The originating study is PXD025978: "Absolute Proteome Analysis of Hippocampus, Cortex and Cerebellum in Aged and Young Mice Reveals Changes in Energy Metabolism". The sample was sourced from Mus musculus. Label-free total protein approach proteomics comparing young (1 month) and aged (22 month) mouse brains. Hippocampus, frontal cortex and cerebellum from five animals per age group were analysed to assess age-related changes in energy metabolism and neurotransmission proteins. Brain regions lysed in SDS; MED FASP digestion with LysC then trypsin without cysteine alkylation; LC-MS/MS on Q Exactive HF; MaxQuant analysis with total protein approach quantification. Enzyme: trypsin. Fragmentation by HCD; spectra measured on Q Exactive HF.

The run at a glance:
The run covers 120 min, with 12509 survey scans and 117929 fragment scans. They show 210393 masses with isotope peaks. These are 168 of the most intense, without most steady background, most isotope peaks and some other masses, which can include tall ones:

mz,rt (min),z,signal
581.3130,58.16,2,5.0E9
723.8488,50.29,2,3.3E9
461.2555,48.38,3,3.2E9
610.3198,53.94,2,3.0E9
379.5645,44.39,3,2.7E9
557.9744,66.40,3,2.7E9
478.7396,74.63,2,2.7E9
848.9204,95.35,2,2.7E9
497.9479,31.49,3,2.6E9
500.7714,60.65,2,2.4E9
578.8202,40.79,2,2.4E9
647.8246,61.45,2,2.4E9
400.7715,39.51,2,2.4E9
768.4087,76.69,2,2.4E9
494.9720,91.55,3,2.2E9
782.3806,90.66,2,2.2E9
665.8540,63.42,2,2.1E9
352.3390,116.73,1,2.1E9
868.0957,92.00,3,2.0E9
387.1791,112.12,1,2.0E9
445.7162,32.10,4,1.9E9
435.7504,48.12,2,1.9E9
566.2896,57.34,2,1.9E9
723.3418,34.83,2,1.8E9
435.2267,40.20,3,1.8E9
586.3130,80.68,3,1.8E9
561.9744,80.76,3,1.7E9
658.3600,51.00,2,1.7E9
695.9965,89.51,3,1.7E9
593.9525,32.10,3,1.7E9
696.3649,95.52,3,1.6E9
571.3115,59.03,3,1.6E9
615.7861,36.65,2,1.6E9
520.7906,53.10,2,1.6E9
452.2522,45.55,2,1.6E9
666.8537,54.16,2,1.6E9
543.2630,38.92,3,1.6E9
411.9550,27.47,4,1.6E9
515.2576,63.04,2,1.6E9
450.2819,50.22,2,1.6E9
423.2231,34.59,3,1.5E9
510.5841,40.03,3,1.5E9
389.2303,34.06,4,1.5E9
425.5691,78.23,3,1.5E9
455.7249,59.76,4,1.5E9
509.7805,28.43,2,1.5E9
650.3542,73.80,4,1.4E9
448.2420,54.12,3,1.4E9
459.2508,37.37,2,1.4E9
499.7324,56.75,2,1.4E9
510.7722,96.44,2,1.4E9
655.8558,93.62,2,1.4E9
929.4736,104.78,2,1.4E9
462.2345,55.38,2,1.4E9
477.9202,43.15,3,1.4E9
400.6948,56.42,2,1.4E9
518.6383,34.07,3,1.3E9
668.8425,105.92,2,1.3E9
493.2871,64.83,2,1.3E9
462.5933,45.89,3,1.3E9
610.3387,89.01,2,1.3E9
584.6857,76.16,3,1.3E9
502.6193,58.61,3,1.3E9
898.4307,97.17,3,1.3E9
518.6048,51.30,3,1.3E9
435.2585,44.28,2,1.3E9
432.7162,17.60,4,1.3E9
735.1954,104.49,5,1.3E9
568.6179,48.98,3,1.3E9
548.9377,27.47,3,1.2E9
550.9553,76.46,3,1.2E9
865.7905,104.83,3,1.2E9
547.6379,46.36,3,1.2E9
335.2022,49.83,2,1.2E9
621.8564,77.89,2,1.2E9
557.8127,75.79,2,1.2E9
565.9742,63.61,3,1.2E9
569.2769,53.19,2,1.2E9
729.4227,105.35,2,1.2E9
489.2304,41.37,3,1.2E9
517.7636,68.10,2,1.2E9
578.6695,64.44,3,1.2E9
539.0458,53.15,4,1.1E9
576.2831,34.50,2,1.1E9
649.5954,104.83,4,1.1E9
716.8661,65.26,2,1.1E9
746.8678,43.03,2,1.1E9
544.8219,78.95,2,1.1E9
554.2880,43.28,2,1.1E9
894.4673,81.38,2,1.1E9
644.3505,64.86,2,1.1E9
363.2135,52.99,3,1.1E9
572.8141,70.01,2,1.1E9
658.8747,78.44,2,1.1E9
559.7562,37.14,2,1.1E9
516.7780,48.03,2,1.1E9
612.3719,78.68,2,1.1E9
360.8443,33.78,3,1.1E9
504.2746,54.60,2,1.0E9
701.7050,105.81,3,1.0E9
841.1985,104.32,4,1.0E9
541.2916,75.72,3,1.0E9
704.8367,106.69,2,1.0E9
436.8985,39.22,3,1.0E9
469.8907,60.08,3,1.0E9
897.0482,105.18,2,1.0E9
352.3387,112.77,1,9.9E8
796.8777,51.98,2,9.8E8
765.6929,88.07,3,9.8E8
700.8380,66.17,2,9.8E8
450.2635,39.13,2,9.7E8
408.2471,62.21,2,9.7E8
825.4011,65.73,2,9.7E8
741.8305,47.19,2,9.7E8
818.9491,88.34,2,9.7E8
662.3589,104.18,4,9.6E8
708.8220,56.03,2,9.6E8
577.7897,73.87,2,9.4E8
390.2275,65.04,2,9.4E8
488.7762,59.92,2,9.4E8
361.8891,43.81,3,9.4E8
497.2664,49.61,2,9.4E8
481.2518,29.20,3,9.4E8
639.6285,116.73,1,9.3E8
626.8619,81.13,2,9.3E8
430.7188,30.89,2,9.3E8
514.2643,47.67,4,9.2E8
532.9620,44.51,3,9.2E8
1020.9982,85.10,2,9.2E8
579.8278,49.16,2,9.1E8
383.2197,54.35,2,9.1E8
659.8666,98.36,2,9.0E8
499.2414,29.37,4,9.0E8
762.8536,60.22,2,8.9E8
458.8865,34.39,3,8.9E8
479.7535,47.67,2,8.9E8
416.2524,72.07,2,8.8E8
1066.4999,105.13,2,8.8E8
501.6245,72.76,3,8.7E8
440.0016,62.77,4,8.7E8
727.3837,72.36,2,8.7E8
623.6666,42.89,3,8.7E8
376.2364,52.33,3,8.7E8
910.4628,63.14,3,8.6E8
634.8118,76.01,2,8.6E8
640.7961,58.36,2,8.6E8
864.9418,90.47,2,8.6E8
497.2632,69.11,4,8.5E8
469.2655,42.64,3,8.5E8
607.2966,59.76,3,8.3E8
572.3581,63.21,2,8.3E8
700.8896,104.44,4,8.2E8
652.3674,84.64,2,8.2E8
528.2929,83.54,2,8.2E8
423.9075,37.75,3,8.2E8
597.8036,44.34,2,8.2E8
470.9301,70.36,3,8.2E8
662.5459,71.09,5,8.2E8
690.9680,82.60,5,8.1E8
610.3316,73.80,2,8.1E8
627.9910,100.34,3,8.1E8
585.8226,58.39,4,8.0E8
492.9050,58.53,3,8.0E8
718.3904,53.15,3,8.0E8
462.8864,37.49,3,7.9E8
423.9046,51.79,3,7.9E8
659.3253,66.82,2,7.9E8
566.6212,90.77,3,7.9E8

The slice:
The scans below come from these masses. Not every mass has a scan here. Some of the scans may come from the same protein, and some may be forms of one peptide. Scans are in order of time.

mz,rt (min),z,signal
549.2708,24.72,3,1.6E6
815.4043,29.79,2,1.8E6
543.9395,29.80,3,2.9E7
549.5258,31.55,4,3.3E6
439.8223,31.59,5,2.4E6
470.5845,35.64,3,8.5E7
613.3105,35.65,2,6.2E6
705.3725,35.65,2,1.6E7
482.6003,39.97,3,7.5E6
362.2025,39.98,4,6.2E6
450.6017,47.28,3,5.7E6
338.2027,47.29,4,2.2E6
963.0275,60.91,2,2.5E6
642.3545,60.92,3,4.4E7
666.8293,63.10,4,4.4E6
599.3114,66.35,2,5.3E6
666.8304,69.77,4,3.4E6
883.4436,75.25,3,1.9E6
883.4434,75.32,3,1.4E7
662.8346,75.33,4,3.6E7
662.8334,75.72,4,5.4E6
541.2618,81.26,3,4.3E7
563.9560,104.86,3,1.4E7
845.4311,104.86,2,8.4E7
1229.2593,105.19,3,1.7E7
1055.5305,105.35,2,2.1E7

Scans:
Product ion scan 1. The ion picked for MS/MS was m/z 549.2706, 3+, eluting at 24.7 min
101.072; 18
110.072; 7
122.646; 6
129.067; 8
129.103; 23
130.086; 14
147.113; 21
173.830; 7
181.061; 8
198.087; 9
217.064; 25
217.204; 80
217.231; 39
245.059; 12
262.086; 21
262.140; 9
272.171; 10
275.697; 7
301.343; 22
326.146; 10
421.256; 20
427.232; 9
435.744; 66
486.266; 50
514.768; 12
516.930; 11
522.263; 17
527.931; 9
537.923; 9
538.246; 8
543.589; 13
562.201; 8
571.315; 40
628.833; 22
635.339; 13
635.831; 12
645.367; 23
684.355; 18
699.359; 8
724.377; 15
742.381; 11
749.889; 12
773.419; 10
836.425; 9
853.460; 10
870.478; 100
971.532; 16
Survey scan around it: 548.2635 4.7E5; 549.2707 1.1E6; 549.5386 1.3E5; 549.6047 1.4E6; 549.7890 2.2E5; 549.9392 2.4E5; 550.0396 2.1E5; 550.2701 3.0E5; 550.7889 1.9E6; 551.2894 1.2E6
Shortlist: {"M(+15.99)NQDGLTPQQRVDK": "99%"}
Source protein: Hippocalcin-like protein 4 (Hpcal4, Q8BGZ1)
Fragment assignments: {"imm(Q)": 101.07, "y1-H2O": 129.10, "y1-NH3": 130.09, "y1": 147.11, "b2-CH4SO": 198.09, "b2-NH3": 245.06, "b2": 262.09, "y2": 262.14, "b3-CH4SO": 326.15, "y7-NH3^2": 427.23, "y7^2": 435.74, "y8^2": 486.27, "prec-NH3^3": 543.59, "b5": 562.20, "y10^2": 571.32, "y11^2": 628.83, "y5": 645.37, "y12-NH3^2": 684.36, "int(PQQRVD)": 724.38, "y13^2": 749.89, "y6": 773.42, "y7-NH3": 853.46, "y7": 870.48, "y8": 971.53}

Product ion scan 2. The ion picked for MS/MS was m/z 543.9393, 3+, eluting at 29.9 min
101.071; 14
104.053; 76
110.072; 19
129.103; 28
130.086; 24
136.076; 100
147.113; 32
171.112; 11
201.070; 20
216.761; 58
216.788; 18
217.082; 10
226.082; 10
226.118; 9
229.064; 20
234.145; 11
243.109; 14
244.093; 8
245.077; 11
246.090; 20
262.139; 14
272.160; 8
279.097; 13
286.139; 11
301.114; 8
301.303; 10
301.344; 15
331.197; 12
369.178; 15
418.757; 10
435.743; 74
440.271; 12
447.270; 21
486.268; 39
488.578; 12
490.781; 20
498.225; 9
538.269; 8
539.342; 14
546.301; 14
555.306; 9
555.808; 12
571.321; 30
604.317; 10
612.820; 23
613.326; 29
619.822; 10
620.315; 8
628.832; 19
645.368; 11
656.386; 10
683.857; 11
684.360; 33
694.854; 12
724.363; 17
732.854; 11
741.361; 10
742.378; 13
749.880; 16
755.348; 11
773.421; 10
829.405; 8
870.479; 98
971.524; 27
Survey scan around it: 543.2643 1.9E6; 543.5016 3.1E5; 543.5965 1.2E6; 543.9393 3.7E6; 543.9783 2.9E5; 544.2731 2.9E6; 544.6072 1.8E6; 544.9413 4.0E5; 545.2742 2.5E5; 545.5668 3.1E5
Relative to scan 1, this peptide measures about 15.99 Da lighter. The peaks in common include that scan's y6, y7, y7^2, y8, y8^2, y10^2, y11^2 and y13^2. Moved by the same mass: that scan's b2 to 246.09.
Shortlist: {"MNQDGLTPQQRVDK": "99%"}
Source protein: Hippocalcin-like protein 4 (Hpcal4, Q8BGZ1)
Fragment assignments: {"imm(Q)": 101.07, "imm(M)": 104.05, "y1-H2O": 129.10, "y1-NH3": 130.09, "y1": 147.11, "int(GL)": 171.11, "int(PQ)": 226.12, "b2-NH3": 229.06, "int(NQ)": 243.11, "int(QD)": 244.09, "b2": 246.09, "y2": 262.14, "int(GLT)": 272.16, "int(DGL)": 286.14, "int(QDG)": 301.11, "y7^2": 435.74, "y8^2": 486.27, "prec-NH3^3": 538.27, "y10^2": 571.32, "y11-H2O^2": 619.82, "y11-NH3^2": 620.32, "y11^2": 628.83, "y5": 645.37, "y12-H2O^2": 683.86, "y13^2": 749.88, "y6": 773.42, "y7": 870.48, "y8": 971.52}

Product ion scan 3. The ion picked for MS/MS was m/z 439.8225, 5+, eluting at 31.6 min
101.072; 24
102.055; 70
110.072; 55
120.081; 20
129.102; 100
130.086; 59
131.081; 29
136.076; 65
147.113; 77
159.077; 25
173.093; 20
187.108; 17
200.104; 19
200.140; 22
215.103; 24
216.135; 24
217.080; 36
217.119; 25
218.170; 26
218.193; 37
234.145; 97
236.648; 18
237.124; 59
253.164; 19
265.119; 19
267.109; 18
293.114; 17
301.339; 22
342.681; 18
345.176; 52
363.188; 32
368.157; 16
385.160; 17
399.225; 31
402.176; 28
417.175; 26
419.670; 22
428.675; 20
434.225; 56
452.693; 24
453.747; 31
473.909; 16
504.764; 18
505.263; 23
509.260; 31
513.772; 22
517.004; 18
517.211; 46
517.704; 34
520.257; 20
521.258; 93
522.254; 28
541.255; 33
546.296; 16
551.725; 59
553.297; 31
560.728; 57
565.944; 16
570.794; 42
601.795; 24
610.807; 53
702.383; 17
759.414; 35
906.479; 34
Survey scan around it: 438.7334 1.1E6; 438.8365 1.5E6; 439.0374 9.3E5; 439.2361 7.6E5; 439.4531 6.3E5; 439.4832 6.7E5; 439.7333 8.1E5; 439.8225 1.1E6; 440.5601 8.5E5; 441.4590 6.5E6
Shortlist: {"IRETGERPSNEEIM(+15.99)RFSK": "90%"}
Source protein: Mitochondrial proton/calcium exchanger protein (Letm1, Q9Z2I0)
Fragment assignments: {"imm(E)": 102.06, "imm(F)": 120.08, "y1-H2O": 129.10, "y1-NH3": 130.09, "y1": 147.11, "y2-H2O": 216.14, "y2-NH3": 217.12, "y2": 234.15, "b2-NH3": 253.16, "y5^2": 342.68, "y6^2": 399.23, "b9-H2O^2": 504.76, "b9-NH3^2": 505.26, "b9^2": 513.77, "y14^3": 565.94, "b10^2": 570.79}
Looks chimeric with: TYHMYHAESISAESK, charge 4, m/z 439.20; its peaks: b2 265.12, y3 363.19, b3 402.18, y4 434.23, y5 521.26

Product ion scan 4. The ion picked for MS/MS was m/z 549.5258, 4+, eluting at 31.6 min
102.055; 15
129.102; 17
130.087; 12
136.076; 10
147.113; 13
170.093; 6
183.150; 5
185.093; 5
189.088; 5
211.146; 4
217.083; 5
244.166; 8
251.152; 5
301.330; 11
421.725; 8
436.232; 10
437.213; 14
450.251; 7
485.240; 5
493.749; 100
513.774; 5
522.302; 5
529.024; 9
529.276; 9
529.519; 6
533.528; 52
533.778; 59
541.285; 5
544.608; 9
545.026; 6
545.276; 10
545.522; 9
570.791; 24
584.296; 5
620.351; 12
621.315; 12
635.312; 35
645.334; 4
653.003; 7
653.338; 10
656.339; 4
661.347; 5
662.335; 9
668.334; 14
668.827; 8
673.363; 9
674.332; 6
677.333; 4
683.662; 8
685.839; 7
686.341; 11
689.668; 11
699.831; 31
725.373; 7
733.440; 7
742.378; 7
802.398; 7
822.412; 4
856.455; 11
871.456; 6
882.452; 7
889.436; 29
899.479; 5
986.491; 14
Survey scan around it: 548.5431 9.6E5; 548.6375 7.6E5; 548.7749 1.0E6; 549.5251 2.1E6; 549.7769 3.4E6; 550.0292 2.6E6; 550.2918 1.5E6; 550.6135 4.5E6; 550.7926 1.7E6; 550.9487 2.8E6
The same neutral mass as scan 3, in a different charge state and at about the same time. Recurring here: scan 3's b9^2, b10^2 and y1.
Shortlist: {"IRETGERPSNEEIM(+15.99)RFSK": "90%"}
Source protein: Mitochondrial proton/calcium exchanger protein (Letm1, Q9Z2I0)
Fragment assignments: {"imm(E)": 102.06, "y1-H2O": 129.10, "y1-NH3": 130.09, "y1": 147.11, "b7^2": 421.73, "b9^2": 513.77, "prec-CH4SO^4": 533.53, "prec-CH4SO^4 M+1": 533.78, "prec-H2O^4": 545.03, "prec-NH3^4": 545.28, "prec-NH3^4 M+1": 545.52, "b10^2": 570.79, "y5-CH4SO": 620.35, "b11^2": 635.31, "b6-H2O": 668.33, "y11^2": 677.33, "b17^3": 683.66, "b6": 686.34, "b12^2": 699.83}

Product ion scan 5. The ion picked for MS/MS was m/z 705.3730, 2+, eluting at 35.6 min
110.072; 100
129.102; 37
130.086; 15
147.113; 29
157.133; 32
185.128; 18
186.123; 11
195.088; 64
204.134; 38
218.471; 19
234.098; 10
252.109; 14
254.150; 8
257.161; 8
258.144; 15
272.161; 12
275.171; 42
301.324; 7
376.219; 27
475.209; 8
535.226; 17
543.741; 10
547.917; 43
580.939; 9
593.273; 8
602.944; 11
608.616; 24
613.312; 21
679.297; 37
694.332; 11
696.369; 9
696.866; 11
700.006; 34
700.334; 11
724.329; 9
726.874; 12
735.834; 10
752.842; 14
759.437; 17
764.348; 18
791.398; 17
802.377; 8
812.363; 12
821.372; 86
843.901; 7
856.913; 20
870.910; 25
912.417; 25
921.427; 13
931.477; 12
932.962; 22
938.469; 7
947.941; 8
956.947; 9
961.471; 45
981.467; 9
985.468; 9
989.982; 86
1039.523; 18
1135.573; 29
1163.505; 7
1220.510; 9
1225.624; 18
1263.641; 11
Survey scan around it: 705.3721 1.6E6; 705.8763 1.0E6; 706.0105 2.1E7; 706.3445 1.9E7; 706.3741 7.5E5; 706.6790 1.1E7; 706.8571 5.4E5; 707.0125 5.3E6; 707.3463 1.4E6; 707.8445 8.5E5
Shortlist: {"ALSVTSRGSFEQK": "99%"}
Source protein: Hippocalcin-like protein 4 (Hpcal4, Q8BGZ1)
Fragment assignments: {"y1-H2O": 129.10, "y1-NH3": 130.09, "y1": 147.11, "a2": 157.13, "b2": 185.13, "b3-H2O": 254.15, "y2-H2O": 257.16, "y2-NH3": 258.14, "b3": 272.16, "y2": 275.17, "y11^2": 613.31, "prec-H2O^2": 696.37, "prec-NH3^2": 696.87, "y8": 938.47, "y9": 1039.52, "b11": 1135.57, "y11": 1225.62, "b12": 1263.64}

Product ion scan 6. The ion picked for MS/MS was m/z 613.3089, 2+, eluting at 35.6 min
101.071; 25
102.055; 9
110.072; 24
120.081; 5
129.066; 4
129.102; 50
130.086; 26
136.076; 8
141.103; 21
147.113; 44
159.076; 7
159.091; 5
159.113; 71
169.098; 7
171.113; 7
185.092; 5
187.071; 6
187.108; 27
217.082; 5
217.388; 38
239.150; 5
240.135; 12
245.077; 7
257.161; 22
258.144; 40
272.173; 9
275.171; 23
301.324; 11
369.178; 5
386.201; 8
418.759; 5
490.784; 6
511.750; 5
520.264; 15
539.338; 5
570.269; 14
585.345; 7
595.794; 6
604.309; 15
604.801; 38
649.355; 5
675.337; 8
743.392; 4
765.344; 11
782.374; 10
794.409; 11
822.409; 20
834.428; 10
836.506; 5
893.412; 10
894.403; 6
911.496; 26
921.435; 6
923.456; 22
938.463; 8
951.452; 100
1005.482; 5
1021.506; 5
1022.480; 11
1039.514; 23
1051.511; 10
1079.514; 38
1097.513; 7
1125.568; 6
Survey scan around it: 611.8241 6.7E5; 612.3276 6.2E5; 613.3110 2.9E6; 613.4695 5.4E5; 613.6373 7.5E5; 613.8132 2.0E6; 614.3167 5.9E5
Compared with scan 5, this peptide measures about 184.13 Da lighter. The two peak together, so the shorter may have broken off the longer in the ion source. Shared peaks include that scan's y1, y2, y8 and y9. Moved by the same mass: that scan's b11 to 951.45 (b9 here), b12 to 1079.51 (b10 here).
Shortlist: {"SVTSRGSFEQK": "90%"}
Source protein: Hippocalcin-like protein 4 (Hpcal4, Q8BGZ1)
Fragment assignments: {"imm(Q)": 101.07, "imm(E)": 102.06, "imm(F)": 120.08, "y1-H2O": 129.10, "y1-NH3": 130.09, "y1": 147.11, "a2": 159.11, "b2-H2O": 169.10, "b2": 187.11, "y2-H2O": 257.16, "y2-NH3": 258.14, "y2": 275.17, "y3-H2O": 386.20, "y9-NH3^2": 511.75, "y9^2": 520.26, "prec-H2O^2": 604.31, "prec-NH3^2": 604.80, "b7": 675.34, "a8": 794.41, "b8": 822.41, "y8-NH3": 921.44, "a9": 923.46, "y8": 938.46, "b9": 951.45, "y9-H2O": 1021.51, "y9-NH3": 1022.48, "y9": 1039.51, "a10": 1051.51, "b10": 1079.51}

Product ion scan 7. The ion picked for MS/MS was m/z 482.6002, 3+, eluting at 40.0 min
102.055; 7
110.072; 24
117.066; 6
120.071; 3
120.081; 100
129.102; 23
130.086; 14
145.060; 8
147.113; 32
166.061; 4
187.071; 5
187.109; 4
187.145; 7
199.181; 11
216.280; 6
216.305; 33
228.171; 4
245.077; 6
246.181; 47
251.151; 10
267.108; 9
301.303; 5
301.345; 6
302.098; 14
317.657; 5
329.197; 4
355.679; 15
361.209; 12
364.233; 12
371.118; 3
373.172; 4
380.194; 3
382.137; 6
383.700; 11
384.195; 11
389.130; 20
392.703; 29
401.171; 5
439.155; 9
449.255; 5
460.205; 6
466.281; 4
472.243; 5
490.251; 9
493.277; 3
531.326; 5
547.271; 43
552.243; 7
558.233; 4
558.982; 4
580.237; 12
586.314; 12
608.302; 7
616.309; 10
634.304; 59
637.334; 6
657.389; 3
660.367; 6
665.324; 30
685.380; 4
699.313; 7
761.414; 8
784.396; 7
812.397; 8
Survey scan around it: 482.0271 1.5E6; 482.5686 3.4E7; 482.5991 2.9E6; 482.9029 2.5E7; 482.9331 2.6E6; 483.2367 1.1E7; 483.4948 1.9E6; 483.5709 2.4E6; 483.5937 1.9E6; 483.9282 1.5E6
Shortlist: {"GMRALGVTEDRLK": "90%"}
Source protein: Mitochondrial proton/calcium exchanger protein (Letm1, Q9Z2I0)
Fragment assignments: {"imm(E)": 102.06, "y1-H2O": 129.10, "y1-NH3": 130.09, "y1": 147.11, "y4": 531.33, "b6": 586.31, "a7": 657.39, "y5": 660.37, "b7": 685.38, "y6": 761.41}

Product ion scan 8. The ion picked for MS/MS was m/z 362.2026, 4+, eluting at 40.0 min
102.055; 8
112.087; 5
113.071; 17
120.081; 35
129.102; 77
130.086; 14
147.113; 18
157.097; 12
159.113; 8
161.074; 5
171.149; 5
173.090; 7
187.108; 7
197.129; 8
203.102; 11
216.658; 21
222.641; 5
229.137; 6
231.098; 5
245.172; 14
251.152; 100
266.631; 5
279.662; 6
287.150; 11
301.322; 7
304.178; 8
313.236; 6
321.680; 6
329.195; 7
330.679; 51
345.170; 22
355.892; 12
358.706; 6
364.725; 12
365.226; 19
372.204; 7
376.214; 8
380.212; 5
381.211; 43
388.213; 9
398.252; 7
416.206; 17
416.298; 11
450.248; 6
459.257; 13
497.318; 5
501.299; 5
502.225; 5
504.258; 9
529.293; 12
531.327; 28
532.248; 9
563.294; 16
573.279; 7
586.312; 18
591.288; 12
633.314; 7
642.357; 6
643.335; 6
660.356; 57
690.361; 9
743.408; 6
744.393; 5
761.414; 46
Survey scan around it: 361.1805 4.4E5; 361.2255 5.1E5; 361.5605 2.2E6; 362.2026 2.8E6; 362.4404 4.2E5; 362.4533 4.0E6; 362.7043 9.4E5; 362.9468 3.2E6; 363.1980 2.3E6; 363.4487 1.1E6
Same neutral mass as scan 7, at another charge and at about the same time. Recurring here: that scan's b6, y1, y4 and y6.
Shortlist: {"GMRALGVTEDRLK": "99%"}
Source protein: Mitochondrial proton/calcium exchanger protein (Letm1, Q9Z2I0)
Fragment assignments: {"imm(E)": 102.06, "imm(R-NH3)": 112.09, "y1-H2O": 129.10, "y1-NH3": 130.09, "y1": 147.11, "a2": 161.07, "b3^2": 173.09, "y5-H2O^2": 321.68, "b3": 345.17, "y6-H2O^2": 372.20, "y6^2": 381.21, "a4": 388.21, "int(RALG)": 398.25, "b4": 416.21, "y3": 416.30, "y8-H2O^2": 450.25, "y8^2": 459.26, "a5": 501.30, "int(TEDR)": 502.23, "b5": 529.29, "y4": 531.33, "b6": 586.31, "y5-H2O": 642.36, "y5-NH3": 643.34, "y6-H2O": 743.41, "y6-NH3": 744.39, "y6": 761.41}
Looks chimeric with: FRAESVVPERMK, charge 4, m/z 362.95; its peaks: b2 304.18, b4 504.26, y4 563.29, b5 591.29, b6 690.36

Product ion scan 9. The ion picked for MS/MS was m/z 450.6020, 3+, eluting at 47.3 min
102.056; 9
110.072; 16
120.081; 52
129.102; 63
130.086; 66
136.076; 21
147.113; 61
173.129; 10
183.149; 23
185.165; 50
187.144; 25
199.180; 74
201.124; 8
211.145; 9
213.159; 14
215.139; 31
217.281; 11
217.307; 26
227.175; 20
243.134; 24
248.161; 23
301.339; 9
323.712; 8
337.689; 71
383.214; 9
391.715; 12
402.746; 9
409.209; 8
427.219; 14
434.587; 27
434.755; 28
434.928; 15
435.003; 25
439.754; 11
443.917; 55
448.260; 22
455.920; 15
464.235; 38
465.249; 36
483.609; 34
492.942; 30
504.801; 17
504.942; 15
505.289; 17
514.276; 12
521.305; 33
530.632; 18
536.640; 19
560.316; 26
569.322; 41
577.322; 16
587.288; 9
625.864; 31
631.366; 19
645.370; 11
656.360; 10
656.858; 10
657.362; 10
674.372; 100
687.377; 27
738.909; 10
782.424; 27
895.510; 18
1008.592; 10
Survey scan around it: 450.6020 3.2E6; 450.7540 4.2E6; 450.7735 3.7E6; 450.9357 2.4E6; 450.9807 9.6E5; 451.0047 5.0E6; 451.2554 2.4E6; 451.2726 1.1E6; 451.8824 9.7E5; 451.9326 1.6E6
Shortlist: {"VLEILHRVNEK": "99%"}
Source protein: Probable E3 ubiquitin-protein ligase HERC4 (Herc4, Q6PAV2)
Fragment assignments: {"imm(E)": 102.06, "imm(H)": 110.07, "y1-H2O": 129.10, "y1-NH3": 130.09, "y1": 147.11, "a2": 185.17, "b2": 213.16, "y6^2": 391.72, "y7^2": 448.26, "y8^2": 504.80, "y9-H2O^2": 560.32, "y9^2": 569.32, "y10^2": 625.86, "y5": 645.37, "y6": 782.42, "y7": 895.51, "y8": 1008.59}

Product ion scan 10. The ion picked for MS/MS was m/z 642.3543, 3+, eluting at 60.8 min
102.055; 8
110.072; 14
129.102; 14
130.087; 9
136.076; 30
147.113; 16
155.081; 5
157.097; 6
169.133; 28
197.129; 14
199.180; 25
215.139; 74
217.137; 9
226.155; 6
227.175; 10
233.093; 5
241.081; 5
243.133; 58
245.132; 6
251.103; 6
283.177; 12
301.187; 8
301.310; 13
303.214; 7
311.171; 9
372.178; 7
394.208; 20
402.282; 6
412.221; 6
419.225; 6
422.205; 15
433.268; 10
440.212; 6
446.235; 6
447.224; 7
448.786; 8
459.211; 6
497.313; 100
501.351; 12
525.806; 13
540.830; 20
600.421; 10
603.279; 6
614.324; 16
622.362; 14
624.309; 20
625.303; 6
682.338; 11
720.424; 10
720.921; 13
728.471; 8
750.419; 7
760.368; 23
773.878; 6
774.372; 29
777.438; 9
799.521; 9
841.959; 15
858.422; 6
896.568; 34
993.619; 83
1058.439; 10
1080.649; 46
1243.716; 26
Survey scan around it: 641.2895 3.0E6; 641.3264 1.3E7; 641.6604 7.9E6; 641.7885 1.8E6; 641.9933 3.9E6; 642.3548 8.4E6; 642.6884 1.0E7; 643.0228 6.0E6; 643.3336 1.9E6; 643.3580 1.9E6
Shortlist: {"LEEGGPVYSPPAQVVVRK": "99%"}
Source protein: Mitochondrial proton/calcium exchanger protein (Letm1, Q9Z2I0)
Fragment assignments: {"imm(E)": 102.06, "y1-H2O": 129.10, "y1-NH3": 130.09, "imm(Y)": 136.08, "y1": 147.11, "int(GP)": 155.08, "int(PV-CO)": 169.13, "int(PV)": 197.13, "a2": 215.14, "int(YS-H2O)": 233.09, "b2": 243.13, "int(YS)": 251.10, "y2": 303.21, "int(GGPV)": 311.17, "b3": 372.18, "int(PPAQ)": 394.21, "y3": 402.28, "int(PVYS)": 447.22, "y8^2": 448.79, "y9^2": 497.31, "y4": 501.35, "y10^2": 540.83, "y5": 600.42, "y11^2": 622.36, "b7": 682.34, "y13^2": 720.42, "y13^2 M+1": 720.92, "y6": 728.47, "y15^2": 777.44, "y7": 799.52, "y16^2": 841.96, "y8": 896.57, "y9": 993.62, "y10": 1080.65, "y11": 1243.72}

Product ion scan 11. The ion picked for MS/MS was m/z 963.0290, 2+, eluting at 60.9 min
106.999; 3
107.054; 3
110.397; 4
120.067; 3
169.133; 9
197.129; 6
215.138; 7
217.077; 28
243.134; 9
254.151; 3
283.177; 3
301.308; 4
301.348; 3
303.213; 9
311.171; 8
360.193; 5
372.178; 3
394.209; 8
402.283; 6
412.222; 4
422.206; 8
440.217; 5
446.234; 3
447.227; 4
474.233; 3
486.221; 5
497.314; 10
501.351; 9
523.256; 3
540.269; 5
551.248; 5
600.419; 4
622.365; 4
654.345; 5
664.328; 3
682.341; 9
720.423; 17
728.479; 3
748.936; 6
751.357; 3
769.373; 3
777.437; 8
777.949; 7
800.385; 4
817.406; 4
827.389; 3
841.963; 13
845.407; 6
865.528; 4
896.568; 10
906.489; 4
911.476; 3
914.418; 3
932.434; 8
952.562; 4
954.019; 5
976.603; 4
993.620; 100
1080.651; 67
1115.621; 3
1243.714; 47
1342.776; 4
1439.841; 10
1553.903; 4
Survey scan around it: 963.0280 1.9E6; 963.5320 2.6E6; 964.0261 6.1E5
Same neutral mass as scan 10, in a different charge state and at about the same time. Shared peaks include that scan's y9, y9^2, y10, y11, y11^2, y13^2, y15^2 and y16^2.
Shortlist: {"LEEGGPVYSPPAQVVVRK": "99%"}
Source protein: Mitochondrial proton/calcium exchanger protein (Letm1, Q9Z2I0)
Fragment assignments: {"int(PV-CO)": 169.13, "int(PV)": 197.13, "a2": 215.14, "b2": 243.13, "int(GPV)": 254.15, "y2": 303.21, "int(GGPV)": 311.17, "int(PVY)": 360.19, "b3": 372.18, "int(PPAQ)": 394.21, "y3": 402.28, "int(PVYS)": 447.23, "b5": 486.22, "y9^2": 497.31, "y4": 501.35, "y5": 600.42, "y11^2": 622.37, "a7": 654.35, "b7-H2O": 664.33, "b7": 682.34, "y13^2": 720.42, "y6": 728.48, "y14^2": 748.94, "y15^2": 777.44, "a8": 817.41, "b8-H2O": 827.39, "y16^2": 841.96, "b8": 845.41, "y8": 896.57, "y17^2": 906.49, "b9-H2O": 914.42, "b9": 932.43, "prec-H2O^2": 954.02, "y9-NH3": 976.60, "y9": 993.62, "y10": 1080.65, "y11": 1243.71, "y12": 1342.78, "y13": 1439.84, "y15": 1553.90}

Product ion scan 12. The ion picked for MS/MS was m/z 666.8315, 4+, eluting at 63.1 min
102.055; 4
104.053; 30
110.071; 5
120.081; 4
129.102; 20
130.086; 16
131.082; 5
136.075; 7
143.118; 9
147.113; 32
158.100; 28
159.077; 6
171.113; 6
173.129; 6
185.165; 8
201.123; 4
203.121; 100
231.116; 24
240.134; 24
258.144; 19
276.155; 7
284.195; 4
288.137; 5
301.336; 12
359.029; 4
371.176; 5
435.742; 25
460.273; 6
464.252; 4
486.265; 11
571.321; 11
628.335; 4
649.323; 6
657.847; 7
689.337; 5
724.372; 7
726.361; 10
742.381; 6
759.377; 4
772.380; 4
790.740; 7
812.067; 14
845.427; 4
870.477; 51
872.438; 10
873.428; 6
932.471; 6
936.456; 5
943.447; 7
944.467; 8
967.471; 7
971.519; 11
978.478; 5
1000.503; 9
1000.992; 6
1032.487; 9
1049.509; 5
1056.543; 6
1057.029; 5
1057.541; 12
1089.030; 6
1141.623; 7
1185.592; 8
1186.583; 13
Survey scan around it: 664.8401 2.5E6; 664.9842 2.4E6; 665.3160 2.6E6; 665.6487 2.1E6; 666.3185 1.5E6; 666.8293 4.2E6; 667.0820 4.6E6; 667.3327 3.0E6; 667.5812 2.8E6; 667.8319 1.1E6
Shortlist: {"MVGTVIMM(+15.99)RMNQDGLTPQQRVDK": "30%", "MVGTVIM(+15.99)MRMNQDGLTPQQRVDK": "30%", "MVGTVIMMRM(+15.99)NQDGLTPQQRVDK": "30%"}
The doubt is over which residue is modified.
Source protein: Hippocalcin-like protein 4 (Hpcal4, Q8BGZ1)
Fragment assignments (first sequence): {"imm(M)": 104.05, "y1-H2O": 129.10, "y1-NH3": 130.09, "int(GT-CO)": 131.08, "int(GL-CO)": 143.12, "y1": 147.11, "int(GT)": 159.08, "int(GL)": 171.11, "int(TV-CO)": 173.13, "int(TV)": 201.12, "a2": 203.12, "b2": 231.12, "int(VGT-H2O)": 240.13, "int(VGT)": 258.14, "b3": 288.14, "b4-H2O": 371.18, "y7^2": 435.74, "y8^2": 486.27, "y10^2": 571.32, "y5-NH3": 628.34, "int(PQQRVD)": 724.37, "y18^3": 726.36, "y19^3": 759.38, "y21^3": 812.07, "y7": 870.48, "y8": 971.52, "y17^2": 1032.49, "y18-CH4SO^2": 1057.03, "y18^2": 1089.03, "y10": 1141.62}

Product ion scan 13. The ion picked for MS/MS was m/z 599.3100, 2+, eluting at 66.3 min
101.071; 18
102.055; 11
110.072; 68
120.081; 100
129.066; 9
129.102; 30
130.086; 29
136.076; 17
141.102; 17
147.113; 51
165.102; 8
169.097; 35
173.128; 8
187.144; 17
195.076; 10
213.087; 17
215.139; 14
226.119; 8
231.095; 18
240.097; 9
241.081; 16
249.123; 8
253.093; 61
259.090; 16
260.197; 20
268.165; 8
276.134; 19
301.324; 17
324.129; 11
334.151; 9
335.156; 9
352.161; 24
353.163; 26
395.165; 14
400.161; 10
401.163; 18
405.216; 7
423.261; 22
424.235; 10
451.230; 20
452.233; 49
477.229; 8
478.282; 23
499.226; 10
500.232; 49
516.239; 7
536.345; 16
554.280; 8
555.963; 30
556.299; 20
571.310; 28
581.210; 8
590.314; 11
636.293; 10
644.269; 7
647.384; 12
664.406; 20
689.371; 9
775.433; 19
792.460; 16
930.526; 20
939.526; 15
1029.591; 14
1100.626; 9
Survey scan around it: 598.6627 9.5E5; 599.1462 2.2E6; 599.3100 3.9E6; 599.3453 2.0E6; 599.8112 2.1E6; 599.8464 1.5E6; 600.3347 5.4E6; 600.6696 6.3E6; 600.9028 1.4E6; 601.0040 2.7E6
Shortlist: {"EEFQQLYIK": "99%"}
Source protein: Hippocalcin-like protein 4 (Hpcal4, Q8BGZ1)
Fragment assignments: {"imm(Q)": 101.07, "a1": 102.06, "imm(F)": 120.08, "y1-H2O": 129.10, "y1-NH3": 130.09, "imm(Y)": 136.08, "y1": 147.11, "a2": 231.10, "b2-H2O": 241.08, "b2": 259.09, "y2": 260.20, "int(QLY)": 405.22, "y3": 423.26, "y4": 536.35, "prec-H2O^2": 590.31, "b5-H2O": 644.27, "y5-NH3": 647.38, "y5": 664.41, "y6-NH3": 775.43, "y6": 792.46, "y7": 939.53}

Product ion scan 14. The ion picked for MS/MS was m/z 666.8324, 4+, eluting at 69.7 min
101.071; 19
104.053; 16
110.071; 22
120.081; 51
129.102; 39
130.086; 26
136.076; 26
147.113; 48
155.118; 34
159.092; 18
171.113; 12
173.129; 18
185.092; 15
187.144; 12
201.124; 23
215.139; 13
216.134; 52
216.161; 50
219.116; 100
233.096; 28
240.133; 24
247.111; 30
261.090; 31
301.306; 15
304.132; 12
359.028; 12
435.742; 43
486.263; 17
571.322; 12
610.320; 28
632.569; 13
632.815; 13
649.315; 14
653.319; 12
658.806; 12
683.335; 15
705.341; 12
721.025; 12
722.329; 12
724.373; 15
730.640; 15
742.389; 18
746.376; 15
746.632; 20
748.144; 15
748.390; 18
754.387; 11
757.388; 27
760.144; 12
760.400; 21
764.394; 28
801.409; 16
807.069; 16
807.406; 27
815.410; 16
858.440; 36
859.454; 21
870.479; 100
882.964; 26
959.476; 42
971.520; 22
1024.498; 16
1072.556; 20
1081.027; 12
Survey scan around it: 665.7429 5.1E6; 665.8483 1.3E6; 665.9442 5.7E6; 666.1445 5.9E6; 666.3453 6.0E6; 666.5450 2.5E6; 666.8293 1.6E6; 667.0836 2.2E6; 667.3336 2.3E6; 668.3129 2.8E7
Relative to scan 1, the neutral mass is about 1018.51 Da heavier. Recurring here: scan 1's y1, y7, y7^2, y8, y8^2 and y10^2.
Shortlist: {"M(+15.99)VGTVIMMRMNQDGLTPQQRVDK": "90%"}
Source protein: Hippocalcin-like protein 4 (Hpcal4, Q8BGZ1)
Fragment assignments: {"imm(Q)": 101.07, "imm(M)": 104.05, "y1-H2O": 129.10, "y1-NH3": 130.09, "y1": 147.11, "a2": 219.12, "b3-CH4SO": 240.13, "b2": 247.11, "b3": 304.13, "y7^2": 435.74, "y8^2": 486.26, "y10^2": 571.32, "y17^3": 683.34, "y18^3": 721.03, "int(PQQRVD)": 724.37, "y14^2": 815.41, "y7": 870.48, "y8": 971.52, "y17^2": 1024.50, "y18^2": 1081.03}

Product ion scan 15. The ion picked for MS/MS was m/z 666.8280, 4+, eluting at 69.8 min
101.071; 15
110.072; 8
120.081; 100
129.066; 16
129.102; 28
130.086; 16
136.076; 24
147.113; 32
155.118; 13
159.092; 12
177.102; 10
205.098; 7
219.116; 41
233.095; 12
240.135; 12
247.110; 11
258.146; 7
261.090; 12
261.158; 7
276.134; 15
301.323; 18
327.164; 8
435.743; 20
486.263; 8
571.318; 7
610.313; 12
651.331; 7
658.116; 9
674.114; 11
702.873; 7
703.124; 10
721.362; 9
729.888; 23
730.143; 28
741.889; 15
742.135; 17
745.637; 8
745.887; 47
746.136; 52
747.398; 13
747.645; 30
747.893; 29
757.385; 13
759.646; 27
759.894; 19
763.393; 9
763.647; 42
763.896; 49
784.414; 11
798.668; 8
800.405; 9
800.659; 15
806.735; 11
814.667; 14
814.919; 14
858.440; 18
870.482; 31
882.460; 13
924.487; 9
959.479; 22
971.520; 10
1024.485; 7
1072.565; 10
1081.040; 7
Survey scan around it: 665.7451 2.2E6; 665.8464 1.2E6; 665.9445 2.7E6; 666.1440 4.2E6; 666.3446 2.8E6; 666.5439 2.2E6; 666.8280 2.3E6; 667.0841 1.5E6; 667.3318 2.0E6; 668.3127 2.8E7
Same precursor as scan 14 and at about the same time. Recurring here: scan 14's y1, y7, y7^2, y8, y8^2, y10^2, y17^2 and y18^2.
Shortlist: {"M(+15.99)VGTVIMMRMNQDGLTPQQRVDK": "85%"}
Source protein: Hippocalcin-like protein 4 (Hpcal4, Q8BGZ1)
Fragment assignments: {"imm(Q)": 101.07, "y1-H2O": 129.10, "y1-NH3": 130.09, "y1": 147.11, "a2": 219.12, "b3-CH4SO": 240.14, "b2": 247.11, "a3": 276.13, "y7^2": 435.74, "y8^2": 486.26, "y10^2": 571.32, "y21^3": 806.74, "y7": 870.48, "y8": 971.52, "y17^2": 1024.49, "y18^2": 1081.04}

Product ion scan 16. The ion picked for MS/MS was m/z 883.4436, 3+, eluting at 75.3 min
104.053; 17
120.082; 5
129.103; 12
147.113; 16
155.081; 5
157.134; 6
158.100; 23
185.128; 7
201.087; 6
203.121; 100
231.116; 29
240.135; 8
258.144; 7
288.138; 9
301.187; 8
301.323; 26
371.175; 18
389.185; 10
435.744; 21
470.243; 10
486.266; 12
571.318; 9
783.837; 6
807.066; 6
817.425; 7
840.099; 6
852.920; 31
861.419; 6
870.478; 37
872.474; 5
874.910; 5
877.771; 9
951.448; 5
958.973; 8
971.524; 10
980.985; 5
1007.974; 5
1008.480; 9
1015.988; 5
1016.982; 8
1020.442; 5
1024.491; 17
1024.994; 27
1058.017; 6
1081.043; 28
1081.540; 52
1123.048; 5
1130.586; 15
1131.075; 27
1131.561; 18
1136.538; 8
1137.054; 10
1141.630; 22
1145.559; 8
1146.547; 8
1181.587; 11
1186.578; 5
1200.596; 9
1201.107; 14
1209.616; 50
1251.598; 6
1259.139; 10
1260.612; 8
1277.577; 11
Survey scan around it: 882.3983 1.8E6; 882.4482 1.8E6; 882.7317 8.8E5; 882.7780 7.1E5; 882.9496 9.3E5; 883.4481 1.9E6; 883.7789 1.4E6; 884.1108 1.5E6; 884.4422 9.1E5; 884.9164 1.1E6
Against scan 15, the neutral mass is about 15.97 Da lighter. Recurring here: that scan's y1, y7, y7^2, y8, y8^2, y10^2, y17^2 and y18^2.
Shortlist: {"MVGTVIMMRMNQDGLTPQQRVDK": "99%"}
Source protein: Hippocalcin-like protein 4 (Hpcal4, Q8BGZ1)
Fragment assignments: {"imm(M)": 104.05, "y1-H2O": 129.10, "y1": 147.11, "a2": 203.12, "b2": 231.12, "int(VGT-H2O)": 240.14, "int(VGT)": 258.14, "b3": 288.14, "b4-H2O": 371.18, "b4": 389.19, "y7^2": 435.74, "b5-H2O": 470.24, "y8^2": 486.27, "y10^2": 571.32, "y7": 870.48, "prec-NH3^3": 877.77, "y16^2": 958.97, "y8": 971.52, "y17-NH3^2": 1015.99, "y17^2": 1024.49, "y17^2 M+1": 1024.99, "y18^2": 1081.04, "y18^2 M+1": 1081.54, "y19^2": 1130.59, "y10": 1141.63, "y21-H2O^2": 1200.60, "y21-NH3^2": 1201.11, "y21^2": 1209.62, "b22^2": 1251.60, "y22^2": 1259.14}

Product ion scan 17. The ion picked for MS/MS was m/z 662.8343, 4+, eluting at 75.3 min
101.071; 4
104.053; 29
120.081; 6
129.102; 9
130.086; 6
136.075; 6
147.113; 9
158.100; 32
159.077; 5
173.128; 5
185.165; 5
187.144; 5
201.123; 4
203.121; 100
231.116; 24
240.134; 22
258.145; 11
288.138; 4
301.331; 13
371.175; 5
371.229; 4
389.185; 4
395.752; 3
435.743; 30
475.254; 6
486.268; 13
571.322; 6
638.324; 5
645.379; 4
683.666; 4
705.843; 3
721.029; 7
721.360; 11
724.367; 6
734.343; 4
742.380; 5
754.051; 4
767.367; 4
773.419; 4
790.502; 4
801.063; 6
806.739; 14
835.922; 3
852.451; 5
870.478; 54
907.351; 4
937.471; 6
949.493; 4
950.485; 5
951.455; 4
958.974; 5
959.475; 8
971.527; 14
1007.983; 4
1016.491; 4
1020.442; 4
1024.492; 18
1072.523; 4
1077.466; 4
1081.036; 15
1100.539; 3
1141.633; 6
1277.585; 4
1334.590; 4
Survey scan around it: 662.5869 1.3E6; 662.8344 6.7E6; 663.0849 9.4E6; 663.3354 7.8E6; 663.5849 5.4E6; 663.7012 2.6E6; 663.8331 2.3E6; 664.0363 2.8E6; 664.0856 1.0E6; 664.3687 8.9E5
Same neutral mass as scan 16, in a different charge state and at about the same time. Recurring here: scan 16's y7^2, y8, y8^2, y10, y10^2, y16^2, y17^2 and y18^2.
Shortlist: {"MVGTVIMMRMNQDGLTPQQRVDK": "99%"}
Source protein: Hippocalcin-like protein 4 (Hpcal4, Q8BGZ1)
Fragment assignments: {"imm(Q)": 101.07, "imm(M)": 104.05, "y1-H2O": 129.10, "y1-NH3": 130.09, "y1": 147.11, "int(GT)": 159.08, "int(TV-CO)": 173.13, "int(TV)": 201.12, "a2": 203.12, "b2": 231.12, "int(VGT-H2O)": 240.13, "int(VGT)": 258.15, "b3": 288.14, "b4-H2O": 371.18, "int(GTVI)": 371.23, "b4": 389.19, "y7^2": 435.74, "y8^2": 486.27, "y10^2": 571.32, "y18^3": 721.03, "y18^3 M+1": 721.36, "y19^3": 754.05, "y6": 773.42, "y21^3": 806.74, "y7": 870.48, "y16^2": 958.97, "y16^2 M+1": 959.48, "y8": 971.53, "y17^2": 1024.49, "y18-NH3^2": 1072.52, "y18^2": 1081.04, "y10": 1141.63}

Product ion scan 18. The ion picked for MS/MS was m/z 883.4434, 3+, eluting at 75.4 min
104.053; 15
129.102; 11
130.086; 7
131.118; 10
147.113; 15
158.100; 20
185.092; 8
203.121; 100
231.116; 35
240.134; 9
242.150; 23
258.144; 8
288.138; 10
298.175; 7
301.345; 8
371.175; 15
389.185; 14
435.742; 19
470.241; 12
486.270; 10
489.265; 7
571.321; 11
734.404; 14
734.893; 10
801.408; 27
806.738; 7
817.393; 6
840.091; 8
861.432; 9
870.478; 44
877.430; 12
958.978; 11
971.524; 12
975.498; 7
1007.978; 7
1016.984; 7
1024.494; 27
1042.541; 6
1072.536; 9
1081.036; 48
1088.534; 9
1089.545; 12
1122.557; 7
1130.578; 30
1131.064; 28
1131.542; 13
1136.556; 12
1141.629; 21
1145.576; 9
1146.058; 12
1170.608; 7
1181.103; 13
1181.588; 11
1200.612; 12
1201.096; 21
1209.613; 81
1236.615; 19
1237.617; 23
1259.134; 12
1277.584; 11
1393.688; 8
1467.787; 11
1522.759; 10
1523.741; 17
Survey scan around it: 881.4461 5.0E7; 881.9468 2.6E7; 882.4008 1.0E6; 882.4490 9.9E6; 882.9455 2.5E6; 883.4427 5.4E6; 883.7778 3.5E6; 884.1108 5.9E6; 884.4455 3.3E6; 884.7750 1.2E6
The same neutral mass as scan 17, at another charge and at about the same time. The peaks in common include scan 17's y8, y8^2, y10, y10^2, y16^2, y17^2, y18^2 and y21^3.
Shortlist: {"MVGTVIMMRMNQDGLTPQQRVDK": "99%"}
Source protein: Hippocalcin-like protein 4 (Hpcal4, Q8BGZ1)
Fragment assignments: {"imm(M)": 104.05, "y1-H2O": 129.10, "y1-NH3": 130.09, "y1": 147.11, "a2": 203.12, "b2": 231.12, "int(VGT-H2O)": 240.13, "int(VGT)": 258.14, "b3": 288.14, "b4-H2O": 371.18, "b4": 389.19, "y7^2": 435.74, "b5-H2O": 470.24, "y8^2": 486.27, "y10^2": 571.32, "y21^3": 806.74, "y7": 870.48, "prec-H2O^3": 877.43, "y16^2": 958.98, "y8": 971.52, "y17^2": 1024.49, "y18-NH3^2": 1072.54, "y18^2": 1081.04, "y19^2": 1130.58, "y10": 1141.63, "y20^2": 1181.10, "y21-H2O^2": 1200.61, "y21-NH3^2": 1201.10, "y21^2": 1209.61, "y22^2": 1259.13}

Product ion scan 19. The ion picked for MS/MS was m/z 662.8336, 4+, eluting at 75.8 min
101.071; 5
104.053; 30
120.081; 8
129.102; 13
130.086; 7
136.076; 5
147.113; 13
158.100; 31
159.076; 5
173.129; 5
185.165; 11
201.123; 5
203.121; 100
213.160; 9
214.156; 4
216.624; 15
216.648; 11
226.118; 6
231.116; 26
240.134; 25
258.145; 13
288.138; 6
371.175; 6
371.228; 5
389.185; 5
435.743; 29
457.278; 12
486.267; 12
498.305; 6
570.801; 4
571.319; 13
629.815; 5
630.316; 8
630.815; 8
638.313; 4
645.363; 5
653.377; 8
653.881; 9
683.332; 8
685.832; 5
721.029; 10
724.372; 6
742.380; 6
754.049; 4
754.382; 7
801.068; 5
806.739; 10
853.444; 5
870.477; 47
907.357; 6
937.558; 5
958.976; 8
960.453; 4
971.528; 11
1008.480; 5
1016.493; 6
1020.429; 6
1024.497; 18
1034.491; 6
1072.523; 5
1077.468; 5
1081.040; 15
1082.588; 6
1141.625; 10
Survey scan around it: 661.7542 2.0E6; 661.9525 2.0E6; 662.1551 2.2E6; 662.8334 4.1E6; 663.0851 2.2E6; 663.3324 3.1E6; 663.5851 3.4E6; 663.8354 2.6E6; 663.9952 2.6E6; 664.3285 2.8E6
Same precursor as scan 17. Recurring here: scan 17's y10, y10^2, y16^2, y17^2, y18^2, y18^3, y19^3 and y21^3.
Shortlist: {"MVGTVIMMRMNQDGLTPQQRVDK": "99%"}
Source protein: Hippocalcin-like protein 4 (Hpcal4, Q8BGZ1)
Fragment assignments: {"imm(Q)": 101.07, "imm(M)": 104.05, "y1-H2O": 129.10, "y1-NH3": 130.09, "y1": 147.11, "int(GT)": 159.08, "int(TV-CO)": 173.13, "int(VI-CO)": 185.17, "int(TV)": 201.12, "a2": 203.12, "int(VI)": 213.16, "int(PQ)": 226.12, "b2": 231.12, "int(VGT-H2O)": 240.13, "int(VGT)": 258.15, "b3": 288.14, "b4-H2O": 371.18, "int(GTVI)": 371.23, "b4": 389.19, "y7^2": 435.74, "y8^2": 486.27, "y10^2": 571.32, "y5": 645.36, "y17^3": 683.33, "y18^3": 721.03, "int(PQQRVD)": 724.37, "y19^3": 754.05, "y19^3 M+1": 754.38, "y21^3": 806.74, "y7-NH3": 853.44, "y7": 870.48, "y16^2": 958.98, "y8": 971.53, "y17^2": 1024.50, "y18-NH3^2": 1072.52, "y18^2": 1081.04, "y10": 1141.63}

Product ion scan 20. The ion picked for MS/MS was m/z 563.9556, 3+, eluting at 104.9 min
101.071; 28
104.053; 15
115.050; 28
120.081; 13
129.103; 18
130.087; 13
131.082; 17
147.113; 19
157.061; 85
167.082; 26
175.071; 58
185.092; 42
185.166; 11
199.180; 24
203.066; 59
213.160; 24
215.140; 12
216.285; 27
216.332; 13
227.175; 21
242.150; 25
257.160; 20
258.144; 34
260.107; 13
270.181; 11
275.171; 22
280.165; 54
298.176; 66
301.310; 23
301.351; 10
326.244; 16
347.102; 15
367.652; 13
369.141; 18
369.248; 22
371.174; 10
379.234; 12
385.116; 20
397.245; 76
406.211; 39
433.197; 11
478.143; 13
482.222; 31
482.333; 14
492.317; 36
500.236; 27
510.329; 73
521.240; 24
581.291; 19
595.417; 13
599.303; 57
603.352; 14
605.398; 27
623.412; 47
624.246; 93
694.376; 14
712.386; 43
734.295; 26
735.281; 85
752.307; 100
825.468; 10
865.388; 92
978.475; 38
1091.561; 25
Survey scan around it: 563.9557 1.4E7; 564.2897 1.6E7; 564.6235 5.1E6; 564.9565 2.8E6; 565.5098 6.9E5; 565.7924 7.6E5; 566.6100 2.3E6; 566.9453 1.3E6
Shortlist: {"SDPSIVLLLQCDMQK": "99%"}
Source protein: Hippocalcin-like protein 4 (Hpcal4, Q8BGZ1)
Fragment assignments: {"imm(Q)": 101.07, "imm(M)": 104.05, "y1-H2O": 129.10, "y1-NH3": 130.09, "y1": 147.11, "int(PS-H2O)": 167.08, "a2": 175.07, "int(PS)": 185.09, "int(IV-CO)": 185.17, "int(LL-CO)": 199.18, "b2": 203.07, "int(IV)": 213.16, "int(LL)": 227.18, "int(LQ)": 242.15, "y2-H2O": 257.16, "y2-NH3": 258.14, "int(MQ)": 260.11, "y2": 275.17, "int(PSI-H2O)": 280.17, "int(PSI)": 298.18, "int(IVL)": 326.24, "int(QCD)": 347.10, "y6-H2O^2": 367.65, "b4-H2O": 369.14, "int(PSIV)": 397.25, "y3": 406.21, "y7^2": 433.20, "int(QCDM)": 478.14, "b5-H2O": 482.22, "b5": 500.24, "int(PSIVL)": 510.33, "y4": 521.24, "b6-H2O": 581.29, "b6": 599.30, "int(PSIVLL)": 623.41, "y5": 624.25, "b7-H2O": 694.38, "b7": 712.39, "y6-H2O": 734.30, "y6-NH3": 735.28, "y6": 752.31, "b8": 825.47, "y7": 865.39, "y8": 978.48, "y9": 1091.56}

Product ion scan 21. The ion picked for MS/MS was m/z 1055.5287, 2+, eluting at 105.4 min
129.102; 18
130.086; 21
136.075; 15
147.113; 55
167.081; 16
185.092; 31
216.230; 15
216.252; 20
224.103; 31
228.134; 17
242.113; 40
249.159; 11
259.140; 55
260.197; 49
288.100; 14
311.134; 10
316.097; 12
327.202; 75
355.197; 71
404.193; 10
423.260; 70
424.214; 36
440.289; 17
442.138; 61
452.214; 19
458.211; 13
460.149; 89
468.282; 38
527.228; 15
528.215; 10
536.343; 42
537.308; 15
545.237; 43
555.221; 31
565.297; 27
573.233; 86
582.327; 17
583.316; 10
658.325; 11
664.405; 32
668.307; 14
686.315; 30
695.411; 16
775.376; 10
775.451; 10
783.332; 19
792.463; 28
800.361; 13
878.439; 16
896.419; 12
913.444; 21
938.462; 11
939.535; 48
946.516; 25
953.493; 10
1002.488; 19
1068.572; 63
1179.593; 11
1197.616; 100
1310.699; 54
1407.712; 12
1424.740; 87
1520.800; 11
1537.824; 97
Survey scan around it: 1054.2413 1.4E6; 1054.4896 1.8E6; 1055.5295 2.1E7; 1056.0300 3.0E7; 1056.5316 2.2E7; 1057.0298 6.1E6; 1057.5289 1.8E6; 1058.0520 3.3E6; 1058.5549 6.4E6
Relative to scan 13, this peptide measures about 912.44 Da heavier. The peaks in common include scan 13's y1, y2, y3, y4, y5, y6 and y7.
Shortlist: {"DCPSGILNLEEFQQLYIK": "99%"}
Source protein: Hippocalcin-like protein 4 (Hpcal4, Q8BGZ1)
Fragment assignments: {"y1-H2O": 129.10, "y1-NH3": 130.09, "imm(Y)": 136.08, "y1": 147.11, "int(PS-H2O)": 167.08, "int(PS)": 185.09, "int(PSG-H2O)": 224.10, "int(LN)": 228.13, "int(PSG)": 242.11, "y2": 260.20, "a3": 288.10, "b3": 316.10, "int(PSGI)": 355.20, "int(FQQ)": 404.19, "y3": 423.26, "b5-H2O": 442.14, "b5": 460.15, "int(PSGIL)": 468.28, "y4": 536.34, "a6": 545.24, "b6-H2O": 555.22, "b6": 573.23, "int(PSGILN)": 582.33, "a7": 658.33, "y5": 664.41, "b7-H2O": 668.31, "b7": 686.32, "b8-NH3": 783.33, "y6": 792.46, "b8": 800.36, "b9-NH3": 896.42, "b9": 913.44, "y7": 939.54, "y16^2": 946.52, "y8": 1068.57, "y9-H2O": 1179.59, "y9": 1197.62, "y10": 1310.70, "y11-NH3": 1407.71, "y11": 1424.74, "y12-NH3": 1520.80, "y12": 1537.82}

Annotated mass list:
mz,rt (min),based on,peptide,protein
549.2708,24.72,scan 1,M(+15.99)NQDGLTPQQRVDK,Hpcal4
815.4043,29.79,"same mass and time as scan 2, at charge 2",MNQDGLTPQQRVDK,Hpcal4
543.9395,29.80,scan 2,MNQDGLTPQQRVDK,Hpcal4
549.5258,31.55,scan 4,IRETGERPSNEEIM(+15.99)RFSK,Letm1
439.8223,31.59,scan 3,IRETGERPSNEEIM(+15.99)RFSK,Letm1
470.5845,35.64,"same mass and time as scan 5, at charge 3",ALSVTSRGSFEQK,Hpcal4
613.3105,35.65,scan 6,SVTSRGSFEQK,Hpcal4
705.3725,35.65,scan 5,ALSVTSRGSFEQK,Hpcal4
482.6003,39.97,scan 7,GMRALGVTEDRLK,Letm1
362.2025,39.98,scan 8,GMRALGVTEDRLK,Letm1
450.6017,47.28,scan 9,VLEILHRVNEK,Herc4
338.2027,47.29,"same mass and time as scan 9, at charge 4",VLEILHRVNEK,Herc4
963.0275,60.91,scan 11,LEEGGPVYSPPAQVVVRK,Letm1
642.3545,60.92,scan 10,LEEGGPVYSPPAQVVVRK,Letm1
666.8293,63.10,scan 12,MVGTVIMM(+15.99)RMNQDGLTPQQRVDK (site uncertain),Hpcal4
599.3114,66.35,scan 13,EEFQQLYIK,Hpcal4
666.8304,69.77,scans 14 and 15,M(+15.99)VGTVIMMRMNQDGLTPQQRVDK,Hpcal4
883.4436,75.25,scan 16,MVGTVIMMRMNQDGLTPQQRVDK,Hpcal4
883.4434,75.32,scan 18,MVGTVIMMRMNQDGLTPQQRVDK,Hpcal4
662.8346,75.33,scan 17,MVGTVIMMRMNQDGLTPQQRVDK,Hpcal4
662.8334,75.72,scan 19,MVGTVIMMRMNQDGLTPQQRVDK,Hpcal4
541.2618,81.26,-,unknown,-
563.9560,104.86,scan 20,SDPSIVLLLQCDMQK,Hpcal4
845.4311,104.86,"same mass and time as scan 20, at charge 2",SDPSIVLLLQCDMQK,Hpcal4
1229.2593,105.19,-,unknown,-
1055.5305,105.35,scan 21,DCPSGILNLEEFQQLYIK,Hpcal4

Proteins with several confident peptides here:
- Scans 1, 2, 5, 6, 12, 13, 14, 15, 16, 17, 18, 19, 20 and 21: 7 peptides of Hippocalcin-like protein 4 (Hpcal4, Q8BGZ1). These scans cover residues 37-54, 88-100, 131-153 and 177-191 of its 191 residues.
- Scans 3, 4, 7, 8, 10 and 11: 3 peptides of Mitochondrial proton/calcium exchanger protein (Letm1, Q9Z2I0). These scans cover residues 133-150, 292-309 and 382-394 of its 738 residues.